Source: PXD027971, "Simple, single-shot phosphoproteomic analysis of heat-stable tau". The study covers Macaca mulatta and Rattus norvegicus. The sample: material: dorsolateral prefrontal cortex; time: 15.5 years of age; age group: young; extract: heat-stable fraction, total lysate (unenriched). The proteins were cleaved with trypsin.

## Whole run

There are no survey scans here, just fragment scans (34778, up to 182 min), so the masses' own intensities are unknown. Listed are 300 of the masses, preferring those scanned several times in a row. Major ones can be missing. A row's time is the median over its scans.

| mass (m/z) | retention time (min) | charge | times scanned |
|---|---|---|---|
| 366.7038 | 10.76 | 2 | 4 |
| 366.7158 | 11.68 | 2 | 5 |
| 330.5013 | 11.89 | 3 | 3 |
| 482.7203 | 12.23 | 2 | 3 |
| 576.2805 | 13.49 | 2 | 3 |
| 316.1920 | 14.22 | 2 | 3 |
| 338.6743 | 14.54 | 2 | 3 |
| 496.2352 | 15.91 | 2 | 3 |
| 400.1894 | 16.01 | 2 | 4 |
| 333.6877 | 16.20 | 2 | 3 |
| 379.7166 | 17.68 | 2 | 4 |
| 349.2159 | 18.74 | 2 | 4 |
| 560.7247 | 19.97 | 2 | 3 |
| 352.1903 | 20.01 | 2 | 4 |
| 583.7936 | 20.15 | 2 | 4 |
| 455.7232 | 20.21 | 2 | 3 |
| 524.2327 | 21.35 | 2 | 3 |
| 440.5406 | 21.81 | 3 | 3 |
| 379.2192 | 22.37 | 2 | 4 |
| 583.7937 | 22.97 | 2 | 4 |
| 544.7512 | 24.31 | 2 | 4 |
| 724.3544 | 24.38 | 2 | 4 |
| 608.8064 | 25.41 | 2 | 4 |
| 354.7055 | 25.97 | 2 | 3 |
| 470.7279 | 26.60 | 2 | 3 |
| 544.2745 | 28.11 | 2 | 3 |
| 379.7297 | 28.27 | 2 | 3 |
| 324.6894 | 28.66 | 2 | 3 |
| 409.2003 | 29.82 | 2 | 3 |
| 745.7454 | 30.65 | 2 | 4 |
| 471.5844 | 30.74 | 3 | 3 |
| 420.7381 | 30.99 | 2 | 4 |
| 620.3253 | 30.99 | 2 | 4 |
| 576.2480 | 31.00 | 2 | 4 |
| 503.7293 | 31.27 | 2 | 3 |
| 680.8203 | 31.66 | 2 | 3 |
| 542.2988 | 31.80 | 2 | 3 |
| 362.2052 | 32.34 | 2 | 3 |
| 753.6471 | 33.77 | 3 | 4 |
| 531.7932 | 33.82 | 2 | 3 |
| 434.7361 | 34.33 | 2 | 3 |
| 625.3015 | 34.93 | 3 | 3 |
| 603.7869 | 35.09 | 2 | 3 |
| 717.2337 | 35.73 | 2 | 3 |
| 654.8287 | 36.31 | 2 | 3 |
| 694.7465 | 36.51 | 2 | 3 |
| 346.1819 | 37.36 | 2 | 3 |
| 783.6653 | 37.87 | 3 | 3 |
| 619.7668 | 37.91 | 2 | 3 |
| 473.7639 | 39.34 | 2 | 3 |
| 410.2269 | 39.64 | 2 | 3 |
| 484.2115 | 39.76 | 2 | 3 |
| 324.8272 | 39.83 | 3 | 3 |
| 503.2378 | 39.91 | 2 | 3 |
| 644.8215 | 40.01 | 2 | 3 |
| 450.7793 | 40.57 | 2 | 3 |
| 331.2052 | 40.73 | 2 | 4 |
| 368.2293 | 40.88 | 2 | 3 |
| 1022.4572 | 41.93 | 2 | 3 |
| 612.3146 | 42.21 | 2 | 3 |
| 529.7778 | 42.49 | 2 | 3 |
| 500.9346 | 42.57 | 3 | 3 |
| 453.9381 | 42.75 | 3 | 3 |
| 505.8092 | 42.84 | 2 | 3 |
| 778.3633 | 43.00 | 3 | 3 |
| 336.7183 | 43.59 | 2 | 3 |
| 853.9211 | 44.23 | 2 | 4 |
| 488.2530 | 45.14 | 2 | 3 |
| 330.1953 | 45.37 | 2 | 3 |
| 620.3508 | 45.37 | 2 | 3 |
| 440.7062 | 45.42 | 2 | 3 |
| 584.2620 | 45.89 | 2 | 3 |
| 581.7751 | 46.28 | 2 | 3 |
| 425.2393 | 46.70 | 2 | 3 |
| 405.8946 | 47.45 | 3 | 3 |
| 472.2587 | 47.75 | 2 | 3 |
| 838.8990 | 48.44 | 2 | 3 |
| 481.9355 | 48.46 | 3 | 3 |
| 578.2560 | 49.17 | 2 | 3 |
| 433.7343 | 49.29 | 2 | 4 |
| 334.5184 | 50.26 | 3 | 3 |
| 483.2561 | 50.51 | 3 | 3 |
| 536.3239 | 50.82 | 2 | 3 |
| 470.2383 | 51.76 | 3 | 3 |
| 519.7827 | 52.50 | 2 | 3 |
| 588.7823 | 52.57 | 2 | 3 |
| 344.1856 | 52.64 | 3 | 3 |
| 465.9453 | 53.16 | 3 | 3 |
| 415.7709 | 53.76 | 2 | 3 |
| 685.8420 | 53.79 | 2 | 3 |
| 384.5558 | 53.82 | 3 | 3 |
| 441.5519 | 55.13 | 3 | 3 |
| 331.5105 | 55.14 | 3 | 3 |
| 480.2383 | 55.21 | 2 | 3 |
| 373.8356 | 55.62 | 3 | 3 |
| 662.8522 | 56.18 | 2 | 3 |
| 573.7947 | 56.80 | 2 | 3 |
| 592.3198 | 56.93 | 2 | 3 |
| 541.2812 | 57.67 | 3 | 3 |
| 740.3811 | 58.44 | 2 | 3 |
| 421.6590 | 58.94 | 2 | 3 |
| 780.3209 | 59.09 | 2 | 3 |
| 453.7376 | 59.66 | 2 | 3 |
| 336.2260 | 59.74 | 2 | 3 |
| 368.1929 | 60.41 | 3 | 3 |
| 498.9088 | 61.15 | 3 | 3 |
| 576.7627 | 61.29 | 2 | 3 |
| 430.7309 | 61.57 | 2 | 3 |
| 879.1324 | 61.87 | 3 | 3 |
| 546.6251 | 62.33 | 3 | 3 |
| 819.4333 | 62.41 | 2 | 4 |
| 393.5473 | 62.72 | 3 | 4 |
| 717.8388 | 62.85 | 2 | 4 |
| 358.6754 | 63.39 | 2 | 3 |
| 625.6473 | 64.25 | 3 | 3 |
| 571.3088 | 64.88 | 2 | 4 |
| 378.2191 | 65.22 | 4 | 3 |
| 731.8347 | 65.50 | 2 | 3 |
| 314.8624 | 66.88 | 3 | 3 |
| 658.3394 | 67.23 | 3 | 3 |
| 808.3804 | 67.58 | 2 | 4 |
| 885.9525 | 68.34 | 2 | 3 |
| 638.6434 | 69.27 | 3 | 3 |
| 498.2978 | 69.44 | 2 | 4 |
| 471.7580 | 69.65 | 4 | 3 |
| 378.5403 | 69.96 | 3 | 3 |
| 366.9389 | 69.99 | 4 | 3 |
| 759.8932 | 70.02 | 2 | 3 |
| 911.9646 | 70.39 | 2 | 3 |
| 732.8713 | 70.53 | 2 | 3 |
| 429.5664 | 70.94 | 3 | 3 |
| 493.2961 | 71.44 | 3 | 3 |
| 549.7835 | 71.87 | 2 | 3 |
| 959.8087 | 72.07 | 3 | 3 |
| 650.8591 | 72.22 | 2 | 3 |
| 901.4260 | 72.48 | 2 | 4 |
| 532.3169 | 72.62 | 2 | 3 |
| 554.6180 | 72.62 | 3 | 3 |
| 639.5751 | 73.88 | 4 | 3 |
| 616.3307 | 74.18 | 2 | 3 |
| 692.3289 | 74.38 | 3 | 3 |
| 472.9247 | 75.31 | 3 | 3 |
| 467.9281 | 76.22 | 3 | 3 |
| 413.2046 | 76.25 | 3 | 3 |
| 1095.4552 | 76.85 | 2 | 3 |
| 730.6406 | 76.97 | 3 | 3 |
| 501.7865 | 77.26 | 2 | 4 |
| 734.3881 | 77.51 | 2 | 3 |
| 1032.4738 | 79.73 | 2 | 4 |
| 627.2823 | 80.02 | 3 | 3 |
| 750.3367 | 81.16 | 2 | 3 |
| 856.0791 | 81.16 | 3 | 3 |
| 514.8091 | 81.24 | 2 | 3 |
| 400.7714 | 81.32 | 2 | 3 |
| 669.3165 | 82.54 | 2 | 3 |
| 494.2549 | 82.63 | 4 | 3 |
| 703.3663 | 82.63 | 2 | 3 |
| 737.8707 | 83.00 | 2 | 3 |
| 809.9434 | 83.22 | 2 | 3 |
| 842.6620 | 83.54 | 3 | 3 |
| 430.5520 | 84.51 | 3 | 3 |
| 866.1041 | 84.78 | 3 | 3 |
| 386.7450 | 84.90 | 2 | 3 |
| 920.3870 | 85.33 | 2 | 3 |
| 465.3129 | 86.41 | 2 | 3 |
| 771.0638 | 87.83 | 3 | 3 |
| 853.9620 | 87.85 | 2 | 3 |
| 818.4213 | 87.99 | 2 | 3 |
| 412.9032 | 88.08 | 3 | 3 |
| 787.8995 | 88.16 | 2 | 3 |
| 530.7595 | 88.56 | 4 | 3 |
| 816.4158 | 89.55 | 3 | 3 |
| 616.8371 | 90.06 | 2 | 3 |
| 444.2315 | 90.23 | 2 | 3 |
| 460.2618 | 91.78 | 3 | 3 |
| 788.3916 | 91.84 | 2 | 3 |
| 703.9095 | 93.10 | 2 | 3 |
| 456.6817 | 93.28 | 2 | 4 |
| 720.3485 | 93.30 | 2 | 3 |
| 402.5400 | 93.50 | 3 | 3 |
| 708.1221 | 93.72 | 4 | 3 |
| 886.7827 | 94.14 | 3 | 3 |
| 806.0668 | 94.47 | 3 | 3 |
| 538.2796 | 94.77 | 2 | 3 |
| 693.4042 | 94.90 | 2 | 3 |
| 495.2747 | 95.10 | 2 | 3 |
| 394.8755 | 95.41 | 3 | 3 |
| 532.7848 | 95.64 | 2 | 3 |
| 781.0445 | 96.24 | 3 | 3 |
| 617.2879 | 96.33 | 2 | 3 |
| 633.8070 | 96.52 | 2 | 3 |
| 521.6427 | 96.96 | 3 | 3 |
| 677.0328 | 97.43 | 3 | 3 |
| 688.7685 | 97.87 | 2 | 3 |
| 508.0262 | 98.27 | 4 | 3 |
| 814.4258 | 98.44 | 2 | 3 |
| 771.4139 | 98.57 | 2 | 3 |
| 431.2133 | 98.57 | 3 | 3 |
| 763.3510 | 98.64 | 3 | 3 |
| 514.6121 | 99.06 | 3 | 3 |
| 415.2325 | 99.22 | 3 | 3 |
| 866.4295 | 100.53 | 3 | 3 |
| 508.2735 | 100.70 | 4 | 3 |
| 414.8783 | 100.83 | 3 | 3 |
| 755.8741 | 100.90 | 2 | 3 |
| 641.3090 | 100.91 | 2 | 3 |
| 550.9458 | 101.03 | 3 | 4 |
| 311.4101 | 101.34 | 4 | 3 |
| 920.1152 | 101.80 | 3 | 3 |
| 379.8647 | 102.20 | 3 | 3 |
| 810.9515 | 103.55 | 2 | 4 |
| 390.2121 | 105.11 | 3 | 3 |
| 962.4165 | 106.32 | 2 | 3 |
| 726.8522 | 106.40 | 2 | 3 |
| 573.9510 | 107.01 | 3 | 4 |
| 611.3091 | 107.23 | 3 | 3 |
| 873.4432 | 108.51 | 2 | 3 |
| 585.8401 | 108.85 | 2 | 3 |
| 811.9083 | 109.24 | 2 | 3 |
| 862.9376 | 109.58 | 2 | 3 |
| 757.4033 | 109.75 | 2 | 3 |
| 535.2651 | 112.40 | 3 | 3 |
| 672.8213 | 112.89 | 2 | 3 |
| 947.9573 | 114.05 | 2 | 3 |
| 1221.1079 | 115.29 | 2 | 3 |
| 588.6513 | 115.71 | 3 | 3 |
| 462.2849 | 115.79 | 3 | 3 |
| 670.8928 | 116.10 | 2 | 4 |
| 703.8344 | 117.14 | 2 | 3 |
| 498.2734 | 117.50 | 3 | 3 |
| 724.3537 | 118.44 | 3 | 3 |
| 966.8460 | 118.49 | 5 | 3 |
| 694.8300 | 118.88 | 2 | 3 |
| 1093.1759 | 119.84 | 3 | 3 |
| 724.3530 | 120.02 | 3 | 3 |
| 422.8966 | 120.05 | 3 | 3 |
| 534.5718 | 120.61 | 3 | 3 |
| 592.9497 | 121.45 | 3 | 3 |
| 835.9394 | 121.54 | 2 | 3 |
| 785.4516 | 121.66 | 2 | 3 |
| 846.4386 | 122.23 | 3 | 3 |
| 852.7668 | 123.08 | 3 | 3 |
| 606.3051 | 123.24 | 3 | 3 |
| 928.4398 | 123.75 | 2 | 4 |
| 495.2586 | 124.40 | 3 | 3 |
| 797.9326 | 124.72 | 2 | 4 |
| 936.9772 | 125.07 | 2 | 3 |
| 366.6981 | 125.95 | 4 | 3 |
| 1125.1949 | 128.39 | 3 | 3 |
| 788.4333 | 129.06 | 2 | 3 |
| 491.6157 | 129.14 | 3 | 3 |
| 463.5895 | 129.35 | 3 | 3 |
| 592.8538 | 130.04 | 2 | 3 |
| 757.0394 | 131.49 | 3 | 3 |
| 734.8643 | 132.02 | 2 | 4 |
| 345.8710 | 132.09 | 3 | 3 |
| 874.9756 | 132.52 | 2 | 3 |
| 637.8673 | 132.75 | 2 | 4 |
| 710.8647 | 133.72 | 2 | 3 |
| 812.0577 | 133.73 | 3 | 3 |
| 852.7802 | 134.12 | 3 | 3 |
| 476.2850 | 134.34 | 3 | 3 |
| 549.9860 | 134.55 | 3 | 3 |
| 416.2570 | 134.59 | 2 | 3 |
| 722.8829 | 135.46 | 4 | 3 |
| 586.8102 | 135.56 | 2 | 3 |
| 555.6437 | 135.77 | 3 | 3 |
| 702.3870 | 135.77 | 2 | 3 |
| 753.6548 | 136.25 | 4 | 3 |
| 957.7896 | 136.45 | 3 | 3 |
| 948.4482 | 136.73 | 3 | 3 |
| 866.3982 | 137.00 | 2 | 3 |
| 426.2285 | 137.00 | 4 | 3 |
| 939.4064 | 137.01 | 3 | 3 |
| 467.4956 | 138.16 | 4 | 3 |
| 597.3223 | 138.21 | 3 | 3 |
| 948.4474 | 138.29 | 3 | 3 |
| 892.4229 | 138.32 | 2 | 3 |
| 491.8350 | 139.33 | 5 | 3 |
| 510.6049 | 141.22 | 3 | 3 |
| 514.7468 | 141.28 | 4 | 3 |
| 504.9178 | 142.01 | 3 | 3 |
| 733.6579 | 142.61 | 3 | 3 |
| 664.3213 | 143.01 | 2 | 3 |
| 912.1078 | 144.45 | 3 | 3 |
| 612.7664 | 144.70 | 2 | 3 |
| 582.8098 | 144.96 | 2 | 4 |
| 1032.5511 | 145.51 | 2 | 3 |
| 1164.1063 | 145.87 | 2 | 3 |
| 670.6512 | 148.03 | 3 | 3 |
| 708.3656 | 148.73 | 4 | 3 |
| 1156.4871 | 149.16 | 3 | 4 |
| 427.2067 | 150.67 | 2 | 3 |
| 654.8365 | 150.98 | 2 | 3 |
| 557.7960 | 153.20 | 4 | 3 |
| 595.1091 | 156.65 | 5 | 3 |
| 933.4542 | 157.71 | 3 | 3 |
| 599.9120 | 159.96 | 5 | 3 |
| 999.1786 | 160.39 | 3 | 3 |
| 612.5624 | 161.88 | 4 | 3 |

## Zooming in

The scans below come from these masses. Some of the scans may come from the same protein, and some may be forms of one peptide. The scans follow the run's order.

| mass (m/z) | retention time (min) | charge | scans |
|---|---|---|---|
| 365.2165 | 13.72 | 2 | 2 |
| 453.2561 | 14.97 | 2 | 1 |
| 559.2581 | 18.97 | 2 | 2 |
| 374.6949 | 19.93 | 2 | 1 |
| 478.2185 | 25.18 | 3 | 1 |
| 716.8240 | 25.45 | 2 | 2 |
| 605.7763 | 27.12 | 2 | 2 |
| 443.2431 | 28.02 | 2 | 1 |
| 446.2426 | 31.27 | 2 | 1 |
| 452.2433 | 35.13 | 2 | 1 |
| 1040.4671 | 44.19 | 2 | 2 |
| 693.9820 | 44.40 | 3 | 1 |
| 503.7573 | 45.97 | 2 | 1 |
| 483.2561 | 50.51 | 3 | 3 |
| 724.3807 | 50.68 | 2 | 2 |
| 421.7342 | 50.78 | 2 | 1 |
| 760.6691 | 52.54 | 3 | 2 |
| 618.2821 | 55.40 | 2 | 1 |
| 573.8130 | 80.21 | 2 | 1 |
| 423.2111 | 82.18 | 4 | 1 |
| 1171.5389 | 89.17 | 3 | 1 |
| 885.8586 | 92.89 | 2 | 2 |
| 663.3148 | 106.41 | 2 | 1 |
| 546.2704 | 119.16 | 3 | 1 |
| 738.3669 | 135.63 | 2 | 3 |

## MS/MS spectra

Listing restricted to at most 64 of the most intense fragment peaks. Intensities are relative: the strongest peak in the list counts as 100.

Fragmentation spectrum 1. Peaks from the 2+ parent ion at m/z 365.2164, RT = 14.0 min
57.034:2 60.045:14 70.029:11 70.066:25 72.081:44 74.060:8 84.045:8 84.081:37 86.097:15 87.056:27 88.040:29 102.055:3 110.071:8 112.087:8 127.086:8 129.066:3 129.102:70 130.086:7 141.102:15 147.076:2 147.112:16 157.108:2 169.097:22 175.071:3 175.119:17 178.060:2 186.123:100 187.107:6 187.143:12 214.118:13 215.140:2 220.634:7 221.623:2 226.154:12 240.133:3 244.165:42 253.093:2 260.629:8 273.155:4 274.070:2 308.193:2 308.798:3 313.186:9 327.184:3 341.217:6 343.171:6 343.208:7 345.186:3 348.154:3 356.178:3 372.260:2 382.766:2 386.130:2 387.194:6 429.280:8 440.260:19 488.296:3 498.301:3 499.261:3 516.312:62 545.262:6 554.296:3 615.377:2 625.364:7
What each peak is: {"imm S": 60.045, "imm P": 70.066, "imm V": 72.081, "imm K-17": 84.081, "a1": 87.056, "y1-18": 129.102, "y1-17": 130.086, "y1": 147.112, "internal VS-18": 169.097, "a2": 186.123, "internal VS": 187.107, "b2": 214.118, "y2-18": 226.154, "y2": 244.165, "a3": 273.155, "y6^2+": 308.193, "y3": 372.260, "y4": 429.280, "y5-18": 498.301, "y5": 516.312, "y6": 615.377}
Leading candidate: NVSGKPK
Confidence in the match: 99%
Source protein: BTB/POZ domain-containing protein 8 (C1H1orf146, A0A5F8A6B3)

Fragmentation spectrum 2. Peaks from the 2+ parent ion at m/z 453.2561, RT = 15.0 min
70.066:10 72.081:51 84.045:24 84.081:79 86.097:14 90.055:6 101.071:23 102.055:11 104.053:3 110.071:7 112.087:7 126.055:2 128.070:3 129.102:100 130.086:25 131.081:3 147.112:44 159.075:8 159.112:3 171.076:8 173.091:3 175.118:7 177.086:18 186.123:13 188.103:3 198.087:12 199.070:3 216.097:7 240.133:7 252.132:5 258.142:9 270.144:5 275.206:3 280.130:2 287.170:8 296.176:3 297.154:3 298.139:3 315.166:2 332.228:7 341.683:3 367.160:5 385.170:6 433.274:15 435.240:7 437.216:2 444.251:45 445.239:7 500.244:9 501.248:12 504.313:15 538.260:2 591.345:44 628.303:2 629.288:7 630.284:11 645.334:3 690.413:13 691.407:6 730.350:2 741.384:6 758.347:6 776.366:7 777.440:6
What each peak is: {"imm V": 72.081, "imm Q-17": 84.045, "imm K-17": 84.081, "a1": 101.071, "y1-18": 129.102, "y1-17": 130.086, "internal SA-28": 131.081, "y1": 147.112, "internal SA": 159.075, "internal AT": 173.091, "internal GK": 186.123, "a2": 188.103, "b2-18": 198.087, "b2-17": 199.070, "b2": 216.097, "internal VSA-18": 240.133, "internal VSA": 258.142, "y2": 275.206, "a3": 287.170, "y6^2+": 296.176, "b3-18": 297.154, "b3-17": 298.139, "b3": 315.166, "y3": 332.228, "b4-17": 385.170, "y4": 433.274, "prec-18^2+": 444.251, "y5": 504.313, "y6": 591.345, "y7": 690.413, "b8-18": 741.384, "y8": 777.440}
Leading candidate: QSVSATGKK
Confidence in the match: 99%
Source protein: BTB/POZ domain-containing protein 8 (C1H1orf146, A0A5F8A6B3)

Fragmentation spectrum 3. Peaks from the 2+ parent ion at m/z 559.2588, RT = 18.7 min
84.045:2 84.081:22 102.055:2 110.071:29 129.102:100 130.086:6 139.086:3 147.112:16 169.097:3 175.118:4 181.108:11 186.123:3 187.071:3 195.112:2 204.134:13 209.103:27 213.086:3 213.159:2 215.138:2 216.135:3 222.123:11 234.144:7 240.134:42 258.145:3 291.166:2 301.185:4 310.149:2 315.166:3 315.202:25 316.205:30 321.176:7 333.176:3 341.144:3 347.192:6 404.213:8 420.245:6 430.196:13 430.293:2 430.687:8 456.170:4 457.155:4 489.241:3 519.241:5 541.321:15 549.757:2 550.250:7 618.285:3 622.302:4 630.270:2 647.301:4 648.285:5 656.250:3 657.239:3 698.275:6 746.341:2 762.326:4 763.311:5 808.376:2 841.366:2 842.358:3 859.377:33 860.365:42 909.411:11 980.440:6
What each peak is: {"imm K-17": 84.081, "imm H": 110.071, "y1-18": 129.102, "y1-17": 130.086, "y1": 147.112, "a2": 181.108, "b2": 209.103, "y2-18": 216.135, "y2": 234.144, "b3": 310.149, "y3": 321.176, "y4": 420.245, "prec-18^2+": 550.250, "y6": 622.302, "b7": 698.275, "y8": 808.376, "y9": 909.411, "y10": 980.440}
Leading candidate: HATADSDVSSK
Confidence in the match: 99%
Source protein: BTB/POZ domain-containing protein 8 (C1H1orf146, A0A5F8A6B3)

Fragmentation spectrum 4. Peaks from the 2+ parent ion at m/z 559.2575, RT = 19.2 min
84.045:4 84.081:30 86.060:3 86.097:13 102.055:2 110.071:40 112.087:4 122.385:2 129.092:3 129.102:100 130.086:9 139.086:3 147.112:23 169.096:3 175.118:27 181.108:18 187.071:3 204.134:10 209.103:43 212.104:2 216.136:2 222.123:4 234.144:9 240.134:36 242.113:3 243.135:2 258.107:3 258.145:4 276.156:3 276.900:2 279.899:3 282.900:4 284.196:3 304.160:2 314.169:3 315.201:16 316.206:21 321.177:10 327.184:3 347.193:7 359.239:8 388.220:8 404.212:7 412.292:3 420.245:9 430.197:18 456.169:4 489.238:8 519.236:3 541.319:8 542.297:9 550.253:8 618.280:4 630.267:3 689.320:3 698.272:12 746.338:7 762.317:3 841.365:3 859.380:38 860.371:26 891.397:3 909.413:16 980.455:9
Same precursor as scan 3. Shared peaks include that scan's b2, b7, y1, y2, y3, y4, y9 and y10.
What each peak is: {"imm K-17": 84.081, "imm H": 110.071, "y1-18": 129.102, "y1-17": 130.086, "y1": 147.112, "a2": 181.108, "b2": 209.103, "y2-18": 216.136, "y2": 234.144, "y3": 321.177, "y4": 420.245, "prec-18^2+": 550.253, "b7": 698.272, "y9-18": 891.397, "y9": 909.413, "y10": 980.455}
Leading candidate: HATADSDVSSK
Confidence in the match: 99%
Source protein: BTB/POZ domain-containing protein 8 (C1H1orf146, A0A5F8A6B3)

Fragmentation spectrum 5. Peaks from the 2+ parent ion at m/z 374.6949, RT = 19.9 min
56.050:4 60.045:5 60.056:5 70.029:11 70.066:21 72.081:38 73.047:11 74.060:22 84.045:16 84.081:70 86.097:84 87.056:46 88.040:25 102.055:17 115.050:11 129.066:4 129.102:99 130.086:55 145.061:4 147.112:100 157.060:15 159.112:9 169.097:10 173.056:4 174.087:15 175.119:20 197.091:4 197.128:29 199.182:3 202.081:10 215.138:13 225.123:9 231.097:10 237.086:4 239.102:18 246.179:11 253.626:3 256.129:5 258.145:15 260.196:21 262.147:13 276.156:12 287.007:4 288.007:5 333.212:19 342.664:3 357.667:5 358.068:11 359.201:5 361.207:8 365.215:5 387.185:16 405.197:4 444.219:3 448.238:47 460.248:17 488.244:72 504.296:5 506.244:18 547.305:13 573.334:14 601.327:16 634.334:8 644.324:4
What each peak is: {"imm S": 60.045, "imm V": 72.081, "imm K-17": 84.081, "a1": 87.056, "imm D": 88.040, "y1-18": 129.102, "y1-17": 130.086, "y1": 147.112, "a2": 174.087, "b2": 202.081, "y2": 246.179, "y3": 333.212, "y4": 448.238, "y5": 547.305, "y6": 634.334}
Leading candidate: NSVDSVK
Confidence in the match: 99%
Source protein: BTB/POZ domain-containing protein 8 (C1H1orf146, A0A5F8A6B3)

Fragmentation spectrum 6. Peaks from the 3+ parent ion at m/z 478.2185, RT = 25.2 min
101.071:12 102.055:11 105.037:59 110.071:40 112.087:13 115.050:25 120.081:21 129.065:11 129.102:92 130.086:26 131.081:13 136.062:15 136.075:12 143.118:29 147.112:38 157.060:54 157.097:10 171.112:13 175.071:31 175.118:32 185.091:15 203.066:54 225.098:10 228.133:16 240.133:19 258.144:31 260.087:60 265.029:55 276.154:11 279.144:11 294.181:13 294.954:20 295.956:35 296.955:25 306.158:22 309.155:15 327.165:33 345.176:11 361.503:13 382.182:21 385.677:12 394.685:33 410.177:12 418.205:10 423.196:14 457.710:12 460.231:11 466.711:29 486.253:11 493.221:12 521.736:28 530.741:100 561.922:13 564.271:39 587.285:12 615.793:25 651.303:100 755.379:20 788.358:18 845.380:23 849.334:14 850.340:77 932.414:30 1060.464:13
What each peak is: {"internal GA-28": 101.071, "imm H": 110.071, "imm R-17": 112.087, "internal GA": 129.065, "internal GL-28": 143.118, "internal GL": 171.112, "a2": 175.071, "y1": 175.118, "b2": 203.066, "internal HS": 225.098, "internal GLG": 228.133, "b3": 260.087, "y7-18^2+": 385.677, "y7^2+": 394.685, "y8^2+": 423.196, "y9-18^2+": 457.710, "y9^2+": 466.711, "y10-18^2+": 493.221, "y11-18^2+": 521.736, "y11^2+": 530.741, "y5": 564.271, "y12^2+": 587.285, "y13^2+": 615.793, "y6": 651.303, "y7": 788.358, "y8": 845.380, "y9": 932.414, "y11": 1060.464}
Leading candidate: SDGLGASGHSSSTNR
Confidence in the match: 99%
Source protein: BTB/POZ domain-containing protein 8 (C1H1orf146, A0A5F8A6B3)

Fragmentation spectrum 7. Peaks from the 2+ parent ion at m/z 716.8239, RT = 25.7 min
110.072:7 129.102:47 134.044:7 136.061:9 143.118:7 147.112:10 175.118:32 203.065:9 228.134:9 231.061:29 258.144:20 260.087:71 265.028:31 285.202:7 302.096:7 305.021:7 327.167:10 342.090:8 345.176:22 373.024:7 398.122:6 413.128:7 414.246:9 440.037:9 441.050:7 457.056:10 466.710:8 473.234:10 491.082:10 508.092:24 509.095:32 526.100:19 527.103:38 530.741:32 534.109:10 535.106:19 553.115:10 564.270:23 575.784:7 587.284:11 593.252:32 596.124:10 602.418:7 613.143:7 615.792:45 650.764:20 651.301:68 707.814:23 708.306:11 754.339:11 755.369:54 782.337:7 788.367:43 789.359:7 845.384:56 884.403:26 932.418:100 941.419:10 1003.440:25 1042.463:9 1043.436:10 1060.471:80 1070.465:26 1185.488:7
The same neutral mass as scan 6, at another charge. Recurring here: that scan's y7, y8, y9, y9^2+, y11, y11^2+, y12^2+ and y13^2+.
What each peak is: {"imm H": 110.072, "y1": 175.118, "b2": 203.065, "internal GLG": 228.134, "b3": 260.087, "y9^2+": 466.710, "y11^2+": 530.741, "y5": 564.270, "y12^2+": 587.284, "y13^2+": 615.792, "y6": 651.301, "prec-18^2+": 707.814, "prec-17^2+": 708.306, "b9": 782.337, "y7": 788.367, "y8": 845.384, "y9": 932.418, "y10": 1003.440, "y11-18": 1042.463, "b12": 1043.436, "y11": 1060.471}
Leading candidate: SDGLGASGHSSSTNR
Confidence in the match: 99%
Source protein: BTB/POZ domain-containing protein 8 (C1H1orf146, A0A5F8A6B3)
Probably mixed in: KREPEDEGEDDD (2+, m/z 717.29): y1 134.044, b2 285.202, b3 414.246, b6 755.369, b7 884.403, b9 1070.465

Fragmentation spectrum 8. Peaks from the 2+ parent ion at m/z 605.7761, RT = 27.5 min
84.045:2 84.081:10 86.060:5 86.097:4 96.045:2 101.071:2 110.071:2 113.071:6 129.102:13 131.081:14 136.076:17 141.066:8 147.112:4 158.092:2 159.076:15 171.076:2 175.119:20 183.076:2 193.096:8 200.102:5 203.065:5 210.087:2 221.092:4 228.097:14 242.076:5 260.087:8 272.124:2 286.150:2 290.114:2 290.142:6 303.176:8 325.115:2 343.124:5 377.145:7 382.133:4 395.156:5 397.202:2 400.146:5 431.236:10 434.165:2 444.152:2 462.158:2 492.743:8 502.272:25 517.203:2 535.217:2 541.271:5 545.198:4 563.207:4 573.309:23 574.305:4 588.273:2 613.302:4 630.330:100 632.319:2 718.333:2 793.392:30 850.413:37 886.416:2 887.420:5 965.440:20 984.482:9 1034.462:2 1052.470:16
What each peak is: {"imm Q-17": 84.045, "imm Q": 101.071, "a2": 131.081, "imm Y": 136.076, "b2-18": 141.066, "y1-17": 158.092, "b2": 159.076, "y1": 175.119, "internal GY-28": 193.096, "internal AQ": 200.102, "internal SN[Deamidated]": 203.065, "internal GY": 221.092, "b3-18": 228.097, "internal SN[Deamidated]G-18": 242.076, "internal SN[Deamidated]G": 260.087, "y2-17": 286.150, "y2": 303.176, "b4-18": 343.124, "y7^2+": 397.202, "b5-18": 400.146, "y3": 431.236, "y4": 502.272, "b6-18": 563.207, "y5": 573.309, "y6-17": 613.302, "y6": 630.330, "y7": 793.392, "y8": 850.413, "y9": 965.440, "y10-18": 1034.462, "y10": 1052.470}
Leading candidate: GTSN[Deamidated]GYGAAQQR
Confidence in the match: 99%
Source protein: BTB/POZ domain-containing protein 8 (C1H1orf146, A0A5F8A6B3)

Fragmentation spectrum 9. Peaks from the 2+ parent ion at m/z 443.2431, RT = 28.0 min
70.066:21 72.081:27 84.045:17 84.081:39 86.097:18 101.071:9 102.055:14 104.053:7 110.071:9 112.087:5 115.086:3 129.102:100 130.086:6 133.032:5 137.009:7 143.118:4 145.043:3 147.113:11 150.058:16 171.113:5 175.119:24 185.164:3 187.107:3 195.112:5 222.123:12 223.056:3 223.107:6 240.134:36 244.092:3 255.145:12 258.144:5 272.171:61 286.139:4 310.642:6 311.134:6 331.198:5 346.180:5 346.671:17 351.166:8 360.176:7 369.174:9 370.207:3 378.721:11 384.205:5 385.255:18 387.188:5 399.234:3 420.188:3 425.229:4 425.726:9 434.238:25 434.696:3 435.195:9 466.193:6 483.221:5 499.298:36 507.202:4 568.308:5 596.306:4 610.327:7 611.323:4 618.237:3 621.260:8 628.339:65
What each peak is: {"imm P": 70.066, "imm E-18": 84.045, "imm K-17": 84.081, "imm L/I": 86.097, "a1": 102.055, "imm R-17": 112.087, "y1": 175.119, "b2-18": 240.134, "internal EN": 244.092, "y2-17": 255.145, "b2": 258.144, "y2": 272.171, "b3-18": 369.174, "y6-17^2+": 370.207, "y6^2+": 378.721, "y3": 385.255, "b3": 387.188, "prec-18^2+": 434.238, "b4-18": 483.221, "y4": 499.298, "b5-18": 596.306, "y5-18": 610.327, "y5": 628.339}
Leading candidate: EKENIPR
Confidence in the match: 99%
Source protein: BTB/POZ domain-containing protein 8 (C1H1orf146, A0A5F8A6B3)

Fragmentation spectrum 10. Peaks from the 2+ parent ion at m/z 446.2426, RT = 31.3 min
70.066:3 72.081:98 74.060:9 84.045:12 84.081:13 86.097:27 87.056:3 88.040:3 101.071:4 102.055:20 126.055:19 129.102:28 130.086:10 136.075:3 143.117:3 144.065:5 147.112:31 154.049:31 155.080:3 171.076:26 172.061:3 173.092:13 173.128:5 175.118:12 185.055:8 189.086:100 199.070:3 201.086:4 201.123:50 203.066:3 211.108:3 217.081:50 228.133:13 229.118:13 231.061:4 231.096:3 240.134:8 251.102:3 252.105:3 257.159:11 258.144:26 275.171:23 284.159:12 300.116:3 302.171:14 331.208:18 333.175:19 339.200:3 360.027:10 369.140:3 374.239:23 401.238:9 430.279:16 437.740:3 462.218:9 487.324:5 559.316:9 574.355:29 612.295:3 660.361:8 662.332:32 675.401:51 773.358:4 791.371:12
What each peak is: {"imm V": 72.081, "imm T": 74.060, "imm E-18": 84.045, "imm K-17": 84.081, "imm L/I": 86.097, "imm Q": 101.071, "imm E": 102.055, "y1-18": 129.102, "y1-17": 130.086, "y1": 147.112, "internal SI-28": 173.128, "a2": 189.086, "b2-18": 199.070, "internal SI": 201.123, "b2": 217.081, "internal VQ": 228.133, "internal ET": 231.096, "y2-18": 257.159, "y2-17": 258.144, "y2": 275.171, "internal TSI-18": 284.159, "b3-18": 300.116, "internal TSI": 302.171, "y3": 374.239, "internal TSIV": 401.238, "y4": 487.324, "y5": 574.355, "y6": 675.401}
Leading candidate: SETSIVQK
Confidence in the match: 99%
Source protein: BTB/POZ domain-containing protein 8 (C1H1orf146, A0A5F8A6B3)

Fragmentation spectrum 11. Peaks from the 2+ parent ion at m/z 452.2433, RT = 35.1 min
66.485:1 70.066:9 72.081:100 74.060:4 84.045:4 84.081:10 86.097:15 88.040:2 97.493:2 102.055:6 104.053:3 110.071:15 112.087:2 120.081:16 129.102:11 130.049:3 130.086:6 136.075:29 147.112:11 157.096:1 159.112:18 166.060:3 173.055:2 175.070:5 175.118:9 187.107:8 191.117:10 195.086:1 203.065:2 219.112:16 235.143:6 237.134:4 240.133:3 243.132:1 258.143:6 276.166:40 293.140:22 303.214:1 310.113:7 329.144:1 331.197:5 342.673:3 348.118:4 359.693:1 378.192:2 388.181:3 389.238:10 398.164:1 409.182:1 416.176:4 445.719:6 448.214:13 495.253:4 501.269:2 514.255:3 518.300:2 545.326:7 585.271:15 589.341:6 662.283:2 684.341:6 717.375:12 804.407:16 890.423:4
What each peak is: {"imm V": 72.081, "imm E-18": 84.045, "imm K-17": 84.081, "imm L/I": 86.097, "imm D": 88.040, "imm E": 102.055, "y1-18": 129.102, "y1-17": 130.086, "y1": 147.112, "a2": 159.112, "b2": 187.107, "y2-18": 258.143, "internal GDGV": 329.144, "a5": 388.181, "y3": 389.238, "b5-18": 398.164, "b5": 416.176, "y5": 545.326, "y7": 717.375, "y8": 804.407}
Leading candidate: VSGDGVIEK
Confidence in the match: 99%
Source protein: Reticulon (EGK_06080, G7NCQ8)

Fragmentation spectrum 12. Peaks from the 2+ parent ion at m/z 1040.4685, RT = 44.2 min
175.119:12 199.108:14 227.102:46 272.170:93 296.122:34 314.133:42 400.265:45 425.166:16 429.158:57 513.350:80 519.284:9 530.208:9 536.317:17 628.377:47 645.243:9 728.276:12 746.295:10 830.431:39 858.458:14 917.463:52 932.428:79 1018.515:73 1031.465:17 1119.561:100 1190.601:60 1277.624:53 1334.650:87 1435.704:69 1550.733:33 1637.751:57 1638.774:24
What each peak is: {"y1": 175.119, "internal PE-28": 199.108, "internal PE": 227.102, "y2": 272.170, "b3-18": 296.122, "b3": 314.133, "y3": 400.265, "b4-18": 425.166, "internal PESD": 429.158, "y4": 513.350, "b5": 530.208, "y5": 628.377, "b6": 645.243, "b7-18": 728.276, "y7": 830.431, "y8": 917.463, "y18^2+": 932.428, "y9": 1018.515, "prec-18^2+": 1031.465, "y10": 1119.561, "y11": 1190.601, "y12": 1277.624, "y13": 1334.650, "y14": 1435.704, "y15": 1550.733, "y16": 1637.751}
Leading candidate: ESPESDTGSATTSSDDIKPR
Confidence in the match: 99%
Source protein: BTB/POZ domain-containing protein 8 (C1H1orf146, A0A5F8A6B3)

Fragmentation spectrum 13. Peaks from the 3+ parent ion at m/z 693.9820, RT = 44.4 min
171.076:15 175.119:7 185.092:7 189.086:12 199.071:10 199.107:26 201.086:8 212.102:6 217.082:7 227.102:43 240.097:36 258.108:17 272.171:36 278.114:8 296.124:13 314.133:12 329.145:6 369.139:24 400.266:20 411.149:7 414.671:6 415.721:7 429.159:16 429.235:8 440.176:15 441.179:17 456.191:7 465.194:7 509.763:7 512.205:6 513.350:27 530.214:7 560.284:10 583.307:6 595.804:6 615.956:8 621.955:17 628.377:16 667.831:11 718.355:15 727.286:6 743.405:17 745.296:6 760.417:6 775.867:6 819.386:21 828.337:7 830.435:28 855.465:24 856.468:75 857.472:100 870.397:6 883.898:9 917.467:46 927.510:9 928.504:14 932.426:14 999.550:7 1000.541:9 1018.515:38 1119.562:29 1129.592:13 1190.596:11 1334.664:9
Same neutral mass as scan 12, in a different charge state and at about the same time. Recurring here: scan 12's y5, y7, y8, y9, y10, y11, y13 and y18^2+.
What each peak is: {"y1": 175.119, "internal SP": 185.092, "a2": 189.086, "b2-18": 199.071, "internal PE-28": 199.107, "b2": 217.082, "internal PE": 227.102, "y2": 272.171, "b3-18": 296.124, "b3": 314.133, "y3": 400.266, "y7^2+": 415.721, "internal PESD": 429.159, "y9^2+": 509.763, "y4": 513.350, "b5": 530.214, "y10^2+": 560.284, "y11^2+": 595.804, "y18^3+": 621.955, "y5": 628.377, "y13^2+": 667.831, "y14^2+": 718.355, "y6": 743.405, "y15^2+": 775.867, "y16^2+": 819.386, "y7": 830.435, "y17^2+": 883.898, "y8": 917.467, "y18^2+": 932.426, "y9": 1018.515, "y10": 1119.562, "y11": 1190.596, "y13": 1334.664}
Leading candidate: ESPESDTGSATTSSDDIKPR
Confidence in the match: 99%
Source protein: BTB/POZ domain-containing protein 8 (C1H1orf146, A0A5F8A6B3)

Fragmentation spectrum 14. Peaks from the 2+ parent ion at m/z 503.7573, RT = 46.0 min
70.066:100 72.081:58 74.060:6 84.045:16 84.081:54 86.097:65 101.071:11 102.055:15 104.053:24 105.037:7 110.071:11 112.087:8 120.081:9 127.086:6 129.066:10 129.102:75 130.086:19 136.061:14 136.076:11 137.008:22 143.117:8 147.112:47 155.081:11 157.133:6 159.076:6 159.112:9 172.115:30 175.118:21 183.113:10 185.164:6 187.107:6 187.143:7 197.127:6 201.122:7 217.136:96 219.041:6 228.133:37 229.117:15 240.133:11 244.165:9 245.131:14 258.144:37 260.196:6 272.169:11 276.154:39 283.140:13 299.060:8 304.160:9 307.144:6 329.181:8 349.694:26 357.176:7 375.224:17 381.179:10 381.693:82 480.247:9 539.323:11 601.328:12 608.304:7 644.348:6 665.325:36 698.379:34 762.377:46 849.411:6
What each peak is: {"imm P": 70.066, "imm V": 72.081, "imm Q-17": 84.045, "imm K-17": 84.081, "imm L/I": 86.097, "imm Q": 101.071, "imm M": 104.053, "internal PG-28": 127.086, "y1-18": 129.102, "y1-17": 130.086, "y1": 147.112, "internal PG": 155.081, "a2": 217.136, "internal QV": 228.133, "b2": 245.131, "internal PGQ": 283.140, "y7-64^2+": 349.694, "y3": 381.179, "y7^2+": 381.693, "y4": 480.247, "y6-64": 601.328, "y5": 608.304, "y6": 665.325, "y7-64": 698.379, "y7": 762.377}
Leading candidate: MLPGQVM[Oxidation]SK
Confidence in the match: 99%
Source protein: BTB/POZ domain-containing protein 8 (C1H1orf146, A0A5F8A6B3)

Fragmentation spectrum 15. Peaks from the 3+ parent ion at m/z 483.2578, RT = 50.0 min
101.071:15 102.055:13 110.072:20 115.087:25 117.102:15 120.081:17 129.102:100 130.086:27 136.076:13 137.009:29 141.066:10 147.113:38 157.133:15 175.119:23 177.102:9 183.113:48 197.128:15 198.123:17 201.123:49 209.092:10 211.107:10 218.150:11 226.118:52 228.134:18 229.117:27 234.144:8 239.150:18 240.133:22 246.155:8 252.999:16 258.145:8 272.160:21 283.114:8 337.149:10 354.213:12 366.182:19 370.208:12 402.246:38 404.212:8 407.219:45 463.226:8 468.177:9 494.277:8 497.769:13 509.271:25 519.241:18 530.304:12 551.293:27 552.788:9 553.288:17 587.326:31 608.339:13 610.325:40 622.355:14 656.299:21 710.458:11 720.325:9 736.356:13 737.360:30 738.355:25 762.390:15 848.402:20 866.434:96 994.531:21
What each peak is: {"imm Q": 101.071, "imm E": 102.055, "imm H": 110.072, "y1-18": 129.102, "y1-17": 130.086, "y1": 147.113, "a2": 201.123, "b2-18": 211.107, "b2": 229.117, "y2-18": 258.145, "internal PQK": 354.213, "y3": 404.212, "y10^3+": 407.219, "internal PLHD": 463.226, "y8^2+": 497.769, "y4": 519.241, "y9-18^2+": 552.788, "y9-17^2+": 553.288, "y10^2+": 610.325, "y5": 656.299, "internal PLHDQE": 720.325, "y7": 866.434, "y8": 994.531}
Leading candidate: LDPQKPLHDQEK
Confidence in the match: 99%
Source protein: BTB/POZ domain-containing protein 8 (C1H1orf146, A0A5F8A6B3)

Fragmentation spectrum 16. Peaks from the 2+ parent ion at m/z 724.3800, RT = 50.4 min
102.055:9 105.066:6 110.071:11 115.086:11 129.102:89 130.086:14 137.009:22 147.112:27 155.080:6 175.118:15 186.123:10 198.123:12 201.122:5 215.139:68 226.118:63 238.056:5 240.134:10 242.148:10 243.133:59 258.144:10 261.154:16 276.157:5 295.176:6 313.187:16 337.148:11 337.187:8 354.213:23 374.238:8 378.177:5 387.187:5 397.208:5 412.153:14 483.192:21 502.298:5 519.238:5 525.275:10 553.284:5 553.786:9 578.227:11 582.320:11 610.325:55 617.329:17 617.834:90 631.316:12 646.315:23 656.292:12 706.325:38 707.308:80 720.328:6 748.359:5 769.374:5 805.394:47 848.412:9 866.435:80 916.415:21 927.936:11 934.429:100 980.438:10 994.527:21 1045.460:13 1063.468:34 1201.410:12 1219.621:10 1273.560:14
The same neutral mass as scan 15, in a different charge state and at about the same time. Shared peaks include that scan's y1, y4, y5, y7, y8 and y10^2+.
What each peak is: {"imm E": 102.055, "imm H": 110.071, "y1-18": 129.102, "y1-17": 130.086, "y1": 147.112, "a2": 201.122, "y2-18": 258.144, "y2": 276.157, "internal PQK": 354.213, "y3-17": 387.187, "y4": 519.238, "y9-17^2+": 553.284, "b5": 582.320, "y10^2+": 610.325, "y5": 656.292, "internal PLHDQE": 720.328, "y6": 769.374, "y7-18": 848.412, "y7": 866.435, "y8": 994.527, "y10": 1219.621}
Leading candidate: LDPQKPLHDQEK
Confidence in the match: 99%
Source protein: BTB/POZ domain-containing protein 8 (C1H1orf146, A0A5F8A6B3)

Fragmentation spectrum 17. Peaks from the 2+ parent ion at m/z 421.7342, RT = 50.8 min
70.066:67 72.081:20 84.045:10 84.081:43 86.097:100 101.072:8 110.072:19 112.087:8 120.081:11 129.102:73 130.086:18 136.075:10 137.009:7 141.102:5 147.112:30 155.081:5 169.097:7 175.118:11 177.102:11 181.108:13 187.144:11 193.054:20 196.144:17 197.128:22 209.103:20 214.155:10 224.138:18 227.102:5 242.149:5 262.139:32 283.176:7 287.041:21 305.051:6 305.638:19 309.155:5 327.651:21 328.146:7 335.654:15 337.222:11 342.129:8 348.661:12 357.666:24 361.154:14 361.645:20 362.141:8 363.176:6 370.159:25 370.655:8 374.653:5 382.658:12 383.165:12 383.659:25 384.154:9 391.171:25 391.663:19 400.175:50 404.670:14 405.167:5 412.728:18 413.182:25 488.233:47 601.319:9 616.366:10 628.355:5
What each peak is: {"imm P": 70.066, "imm E-18": 84.045, "imm K-17": 84.081, "imm L/I": 86.097, "a1": 101.072, "y1-18": 129.102, "y1-17": 130.086, "y1": 147.112, "a2": 214.155, "b2-18": 224.138, "b2": 242.149, "y2": 262.139, "b3-18": 337.222, "internal PED": 342.129, "prec-18^2+": 412.728, "y4": 488.233, "y5": 601.319}
Leading candidate: QLLPEDK
Confidence in the match: 90%
Source protein: BTB/POZ domain-containing protein 8 (C1H1orf146, A0A5F8A6B3)

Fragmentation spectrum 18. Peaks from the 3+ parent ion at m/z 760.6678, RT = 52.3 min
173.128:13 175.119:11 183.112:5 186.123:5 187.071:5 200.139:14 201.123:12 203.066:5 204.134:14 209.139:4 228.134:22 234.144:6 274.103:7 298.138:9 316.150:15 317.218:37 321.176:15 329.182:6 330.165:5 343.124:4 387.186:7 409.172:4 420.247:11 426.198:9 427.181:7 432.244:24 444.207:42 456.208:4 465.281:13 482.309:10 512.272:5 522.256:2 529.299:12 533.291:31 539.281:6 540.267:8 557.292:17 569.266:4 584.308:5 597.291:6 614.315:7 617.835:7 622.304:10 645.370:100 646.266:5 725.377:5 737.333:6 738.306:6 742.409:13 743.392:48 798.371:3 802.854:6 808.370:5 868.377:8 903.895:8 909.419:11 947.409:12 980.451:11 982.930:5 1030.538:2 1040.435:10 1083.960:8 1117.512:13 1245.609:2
Compared with scan 3, this peptide measures about 1162.48 Da heavier. Shared peaks include scan 3's y2, y3, y4, y6, y8, y9 and y10.
What each peak is: {"a2": 173.128, "b2-18": 183.112, "b2": 201.123, "y2": 234.144, "internal SDA": 274.103, "b3-18": 298.138, "b3": 316.150, "y3": 321.176, "b4": 387.186, "y4": 420.247, "b5-18": 456.208, "y6": 622.304, "y7": 737.333, "y15^2+": 802.854, "y8": 808.370, "y16^2+": 868.377, "y17^2+": 903.895, "y9": 909.419, "y18^2+": 947.409, "y10": 980.451, "y19^2+": 982.930, "y20^2+": 1040.435, "y21^2+": 1083.960, "y11": 1117.512, "y12": 1245.609}
Leading candidate: LSDASAMDEDKHATADSDVSSK
Confidence in the match: 99%
Source protein: BTB/POZ domain-containing protein 8 (C1H1orf146, A0A5F8A6B3)

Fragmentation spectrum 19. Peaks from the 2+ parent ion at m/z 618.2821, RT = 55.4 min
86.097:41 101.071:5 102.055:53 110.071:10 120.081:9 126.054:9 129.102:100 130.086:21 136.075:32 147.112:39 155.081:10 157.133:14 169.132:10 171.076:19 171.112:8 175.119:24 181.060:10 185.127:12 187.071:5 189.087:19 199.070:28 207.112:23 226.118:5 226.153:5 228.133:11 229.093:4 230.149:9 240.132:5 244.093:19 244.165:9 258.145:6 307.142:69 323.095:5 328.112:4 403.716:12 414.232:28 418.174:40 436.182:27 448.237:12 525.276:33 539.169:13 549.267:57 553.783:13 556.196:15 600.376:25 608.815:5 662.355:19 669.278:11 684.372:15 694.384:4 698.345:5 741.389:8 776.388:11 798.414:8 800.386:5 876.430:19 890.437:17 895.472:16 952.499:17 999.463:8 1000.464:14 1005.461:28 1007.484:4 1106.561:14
What each peak is: {"imm L/I": 86.097, "a1": 102.055, "y1-18": 129.102, "y1-17": 130.086, "y1": 147.112, "a2": 189.087, "b2-18": 199.070, "internal NI": 228.133, "internal NN": 229.093, "internal EN": 244.093, "y2": 307.142, "b3-18": 328.112, "y3-18": 418.174, "y3": 436.182, "y4": 549.267, "b5-18": 556.196, "y5": 662.355, "b6-18": 669.278, "y6": 776.388, "b7": 800.386, "y7": 890.437}
Leading candidate: ESENNILEC[Carbamidomethyl]K
Confidence in the match: 99%
Source protein: BTB/POZ domain-containing protein 8 (C1H1orf146, A0A5F8A6B3)

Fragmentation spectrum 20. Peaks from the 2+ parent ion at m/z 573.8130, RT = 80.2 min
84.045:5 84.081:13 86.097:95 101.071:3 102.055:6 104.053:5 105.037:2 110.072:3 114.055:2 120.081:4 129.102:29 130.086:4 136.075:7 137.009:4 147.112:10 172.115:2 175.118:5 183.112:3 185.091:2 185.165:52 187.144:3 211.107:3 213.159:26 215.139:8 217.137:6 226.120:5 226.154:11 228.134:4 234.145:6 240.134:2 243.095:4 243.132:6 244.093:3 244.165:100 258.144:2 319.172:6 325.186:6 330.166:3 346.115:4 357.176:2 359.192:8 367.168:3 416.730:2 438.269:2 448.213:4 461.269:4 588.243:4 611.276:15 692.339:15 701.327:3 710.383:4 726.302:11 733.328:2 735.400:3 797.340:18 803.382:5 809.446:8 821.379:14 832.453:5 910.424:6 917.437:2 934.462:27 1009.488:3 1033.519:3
What each peak is: {"imm E-18": 84.045, "imm K-17": 84.081, "imm L/I": 86.097, "imm Q": 101.071, "imm E": 102.055, "y1-18": 129.102, "y1-17": 130.086, "y1": 147.112, "a2": 185.165, "b2": 213.159, "internal LE-28": 215.139, "internal NI": 228.134, "y2": 234.145, "internal LE": 243.132, "internal CQN": 346.115, "y4": 461.269, "y6": 692.339, "y7": 821.379, "y8-17": 917.437, "y8": 934.462}
Leading candidate: LVLECQNISK
Confidence in the match: 99%
Source protein: BTB/POZ domain-containing protein 8 (C1H1orf146, A0A5F8A6B3)

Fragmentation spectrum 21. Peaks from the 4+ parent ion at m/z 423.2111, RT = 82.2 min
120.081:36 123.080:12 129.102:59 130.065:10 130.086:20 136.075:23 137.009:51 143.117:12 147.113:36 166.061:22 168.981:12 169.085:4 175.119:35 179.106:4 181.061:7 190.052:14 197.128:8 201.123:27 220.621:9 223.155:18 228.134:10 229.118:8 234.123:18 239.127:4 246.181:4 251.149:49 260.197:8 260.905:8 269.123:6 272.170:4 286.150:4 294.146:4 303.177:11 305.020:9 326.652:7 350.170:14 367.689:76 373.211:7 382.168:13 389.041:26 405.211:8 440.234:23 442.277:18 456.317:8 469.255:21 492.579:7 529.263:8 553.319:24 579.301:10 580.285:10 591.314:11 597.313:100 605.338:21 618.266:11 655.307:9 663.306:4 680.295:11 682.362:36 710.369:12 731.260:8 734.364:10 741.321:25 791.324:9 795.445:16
What each peak is: {"y1": 175.119, "y3^2+": 220.621, "y2-17": 286.150, "y2": 303.177, "y3": 440.234, "y4": 553.319, "b5-18": 580.285, "y5": 682.362, "y6": 795.445}
Leading candidate: SQERPC[Carbamidomethyl]HLELHQR
Confidence in the match: 90%
Source protein: BTB/POZ domain-containing protein 8 (C1H1orf146, A0A5F8A6B3)

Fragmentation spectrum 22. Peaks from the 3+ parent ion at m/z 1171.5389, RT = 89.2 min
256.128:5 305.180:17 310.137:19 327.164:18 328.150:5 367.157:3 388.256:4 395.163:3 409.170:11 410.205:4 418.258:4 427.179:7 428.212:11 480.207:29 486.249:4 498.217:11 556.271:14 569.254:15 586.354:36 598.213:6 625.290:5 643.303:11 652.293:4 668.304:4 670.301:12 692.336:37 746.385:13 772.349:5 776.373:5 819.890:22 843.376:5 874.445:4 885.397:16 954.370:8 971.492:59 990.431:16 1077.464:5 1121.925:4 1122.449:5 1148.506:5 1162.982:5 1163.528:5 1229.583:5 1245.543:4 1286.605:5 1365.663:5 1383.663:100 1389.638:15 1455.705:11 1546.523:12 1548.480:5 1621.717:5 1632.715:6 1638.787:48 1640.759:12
What each peak is: {"internal PSA": 256.128, "y3": 305.180, "internal PSAA": 327.164, "b4-18": 409.170, "internal PSAPG": 410.205, "y4": 418.258, "b4": 427.179, "internal PSAAT": 428.212, "b5-18": 480.207, "y10^2+": 486.249, "b5": 498.217, "internal PSAATQ": 556.271, "b6": 569.254, "y6": 586.354, "b7-18": 652.293, "b7": 670.301, "y16^2+": 692.336, "y7": 746.385, "y19^2+": 819.890, "y9": 874.445, "b9": 885.397, "y10": 971.492, "y14": 1229.583, "y15": 1286.605, "y16-18": 1365.663, "y16": 1383.663, "y19": 1638.787}
Leading candidate: [Acetyl]-AEPSAATQSPSISSSSSGAEPSAPGGGGSPGAC[Carbamidomethyl]PALGTK
Confidence in the match: 90%
Source protein: Reticulon (EGK_06080, G7NCQ8)

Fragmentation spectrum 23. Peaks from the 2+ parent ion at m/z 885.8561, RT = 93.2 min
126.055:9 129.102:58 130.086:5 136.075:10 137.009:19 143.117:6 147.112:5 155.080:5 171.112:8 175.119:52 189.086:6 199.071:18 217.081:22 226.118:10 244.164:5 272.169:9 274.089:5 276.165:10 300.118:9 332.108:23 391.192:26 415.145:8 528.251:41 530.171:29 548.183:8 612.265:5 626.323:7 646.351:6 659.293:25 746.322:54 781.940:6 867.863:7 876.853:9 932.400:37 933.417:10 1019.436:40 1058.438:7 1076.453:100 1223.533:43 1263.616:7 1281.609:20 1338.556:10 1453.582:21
What each peak is: {"y1": 175.119, "a2": 189.086, "b2-18": 199.071, "b2": 217.081, "b3-18": 300.118, "internal TDD": 332.108, "y3": 391.192, "b4-18": 415.145, "y4": 528.251, "b5-18": 530.171, "b5": 548.183, "y10^2+": 612.265, "y5": 659.293, "y6": 746.322, "prec-18^2+": 876.853, "y7": 932.400, "y8": 1019.436, "y9-18": 1058.438, "y9": 1076.453, "y10": 1223.533, "y11": 1338.556, "y12": 1453.582}
Leading candidate: ESTDDFGSWSMHTDR
Confidence in the match: 99%
Source protein: Reticulon (EGK_06080, G7NCQ8)

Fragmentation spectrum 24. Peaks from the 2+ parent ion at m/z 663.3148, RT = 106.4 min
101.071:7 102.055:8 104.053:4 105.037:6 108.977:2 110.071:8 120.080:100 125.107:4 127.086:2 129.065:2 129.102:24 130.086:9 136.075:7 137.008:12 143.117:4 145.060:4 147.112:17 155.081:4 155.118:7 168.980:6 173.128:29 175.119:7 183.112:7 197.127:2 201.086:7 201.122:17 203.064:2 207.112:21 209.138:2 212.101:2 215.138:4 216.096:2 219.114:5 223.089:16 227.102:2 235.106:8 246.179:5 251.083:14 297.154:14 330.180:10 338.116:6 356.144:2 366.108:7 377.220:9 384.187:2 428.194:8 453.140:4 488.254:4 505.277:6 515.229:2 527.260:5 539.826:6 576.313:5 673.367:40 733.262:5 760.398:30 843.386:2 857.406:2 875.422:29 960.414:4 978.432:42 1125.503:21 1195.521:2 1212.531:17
What each peak is: {"imm Q": 101.071, "imm M": 104.053, "imm F": 120.080, "y1-18": 129.102, "y1-17": 130.086, "y1": 147.112, "a2": 173.128, "b2-18": 183.112, "b2": 201.122, "internal DS": 203.064, "internal SF-28": 207.112, "internal FC-28": 223.089, "internal SF": 235.106, "y2": 246.179, "internal FC": 251.083, "internal PAQ": 297.154, "b3-18": 330.180, "internal SFC": 338.116, "internal FCD": 366.108, "y3": 377.220, "internal SPAQ": 384.187, "internal PAQM": 428.194, "internal SFCD": 453.140, "y4-17": 488.254, "y4": 505.277, "internal PAQMV": 527.260, "y5": 576.313, "y6": 673.367, "y7": 760.398, "y8-18": 857.406, "y8": 875.422, "y9-18": 960.414, "y9": 978.432, "y10": 1125.503, "y11": 1212.531}
Leading candidate: LSFCDSPAQMVK
Confidence in the match: 99%
Source protein: BTB/POZ domain-containing protein 8 (C1H1orf146, A0A5F8A6B3)

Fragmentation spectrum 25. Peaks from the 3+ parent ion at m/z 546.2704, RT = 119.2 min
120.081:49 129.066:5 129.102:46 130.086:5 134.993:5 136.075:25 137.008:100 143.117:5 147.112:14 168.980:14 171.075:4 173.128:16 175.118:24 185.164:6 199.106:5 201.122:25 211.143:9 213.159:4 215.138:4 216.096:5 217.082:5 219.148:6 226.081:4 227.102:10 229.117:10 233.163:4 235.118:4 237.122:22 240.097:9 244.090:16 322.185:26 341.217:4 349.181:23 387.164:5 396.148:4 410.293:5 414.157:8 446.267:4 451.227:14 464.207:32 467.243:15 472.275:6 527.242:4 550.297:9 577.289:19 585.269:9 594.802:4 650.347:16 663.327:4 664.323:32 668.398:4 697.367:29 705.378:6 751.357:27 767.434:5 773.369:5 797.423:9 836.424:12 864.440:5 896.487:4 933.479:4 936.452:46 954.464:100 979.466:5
What each peak is: {"y1": 175.118, "a2": 216.096, "b2-18": 226.081, "b2": 244.090, "y3": 349.181, "b4-18": 414.157, "y4": 464.207, "b5-18": 527.242, "y5": 577.289, "y11-17^2+": 594.802, "y6": 664.323, "y13^2+": 697.367, "y7": 751.357, "b7": 773.369, "y8": 864.440, "y9": 979.466}
Leading candidate: NESTLLDLSSIDSSR
Confidence in the match: 99%
Source protein: BTB/POZ domain-containing protein 8 (C1H1orf146, A0A5F8A6B3)

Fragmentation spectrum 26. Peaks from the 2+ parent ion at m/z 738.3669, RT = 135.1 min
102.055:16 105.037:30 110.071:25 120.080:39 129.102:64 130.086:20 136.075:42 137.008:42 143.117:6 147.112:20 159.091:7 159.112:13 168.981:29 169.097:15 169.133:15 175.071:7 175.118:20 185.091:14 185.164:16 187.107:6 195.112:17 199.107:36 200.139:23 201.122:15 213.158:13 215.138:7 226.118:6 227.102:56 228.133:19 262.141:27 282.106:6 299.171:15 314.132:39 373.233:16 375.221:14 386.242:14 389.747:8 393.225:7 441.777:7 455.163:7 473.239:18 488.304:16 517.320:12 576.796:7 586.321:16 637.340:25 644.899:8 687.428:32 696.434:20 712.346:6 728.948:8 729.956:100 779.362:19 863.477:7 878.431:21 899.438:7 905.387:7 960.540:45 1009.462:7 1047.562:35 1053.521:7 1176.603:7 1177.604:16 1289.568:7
What each peak is: {"imm E": 102.055, "imm F": 120.080, "y1-18": 129.102, "y1-17": 130.086, "y1": 147.112, "a2": 175.071, "y2": 262.141, "b3-18": 282.106, "internal SPE": 314.132, "y3": 375.221, "internal PFEV": 473.239, "y4": 488.304, "internal PFEVI": 586.321, "y11^2+": 637.340, "y7": 863.477, "y8": 960.540, "y9": 1047.562, "y10": 1176.603}
Leading candidate: DSPESPFEVIIDK
Confidence in the match: 99%
Source protein: Reticulon (EGK_06080, G7NCQ8)

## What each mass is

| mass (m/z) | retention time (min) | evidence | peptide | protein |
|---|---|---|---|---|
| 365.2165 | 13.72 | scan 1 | NVSGKPK | C1H1orf146 |
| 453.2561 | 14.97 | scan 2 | QSVSATGKK | C1H1orf146 |
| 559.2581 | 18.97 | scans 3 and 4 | HATADSDVSSK | C1H1orf146 |
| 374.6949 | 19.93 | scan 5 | NSVDSVK | C1H1orf146 |
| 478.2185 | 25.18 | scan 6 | SDGLGASGHSSSTNR | C1H1orf146 |
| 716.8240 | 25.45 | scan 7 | SDGLGASGHSSSTNR | C1H1orf146 |
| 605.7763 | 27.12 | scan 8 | GTSN[Deamidated]GYGAAQQR | C1H1orf146 |
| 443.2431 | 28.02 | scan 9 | EKENIPR | C1H1orf146 |
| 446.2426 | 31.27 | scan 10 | SETSIVQK | C1H1orf146 |
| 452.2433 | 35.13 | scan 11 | VSGDGVIEK | Reticulon (G7NCQ8) |
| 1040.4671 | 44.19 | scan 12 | ESPESDTGSATTSSDDIKPR | C1H1orf146 |
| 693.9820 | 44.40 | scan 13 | ESPESDTGSATTSSDDIKPR | C1H1orf146 |
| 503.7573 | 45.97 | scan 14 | MLPGQVM[Oxidation]SK | C1H1orf146 |
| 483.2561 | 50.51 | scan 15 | LDPQKPLHDQEK | C1H1orf146 |
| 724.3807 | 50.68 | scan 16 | LDPQKPLHDQEK | C1H1orf146 |
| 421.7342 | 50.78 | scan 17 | QLLPEDK | C1H1orf146 |
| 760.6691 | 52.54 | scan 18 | LSDASAMDEDKHATADSDVSSK | C1H1orf146 |
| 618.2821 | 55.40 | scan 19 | ESENNILEC[Carbamidomethyl]K | C1H1orf146 |
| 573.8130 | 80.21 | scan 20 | LVLECQNISK | C1H1orf146 |
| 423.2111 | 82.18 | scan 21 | SQERPC[Carbamidomethyl]HLELHQR | C1H1orf146 |
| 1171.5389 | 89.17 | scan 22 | [Acetyl]-AEPSAATQSPSISSSSSGAEPSAPGGGGSPGAC[Carbamidomethyl]PALGTK | Reticulon (G7NCQ8) |
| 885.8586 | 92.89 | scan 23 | ESTDDFGSWSMHTDR | Reticulon (G7NCQ8) |
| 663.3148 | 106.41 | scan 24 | LSFCDSPAQMVK | C1H1orf146 |
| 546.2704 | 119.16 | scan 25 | NESTLLDLSSIDSSR | C1H1orf146 |
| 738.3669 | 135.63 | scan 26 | DSPESPFEVIIDK | Reticulon (G7NCQ8) |

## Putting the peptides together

- Scans 1, 2, 3, 4, 5, 6, 7, 8, 9, 10, 12, 13, 14, 15, 16, 17, 18, 19, 20, 21, 24 and 25: 18 peptides of BTB/POZ domain-containing protein 8 (C1H1orf146, A0A5F8A6B3). These scans cover residues 751-765, 799-805, 933-951, 1008-1019, 1112-1120, 1131-1138, 1181-1192, 1195-1204, 1350-1371, 1417-1436, 1531-1537, 1662-1671, 1681-1695, 1699-1707, 1719-1725 and 1750-1762 of its 1964 residues.
- Scans 11, 22, 23 and 26: 4 peptides of Reticulon (EGK_06080, G7NCQ8). These scans cover residues 2-40, 233-254 and 267-281 of its 1030 residues.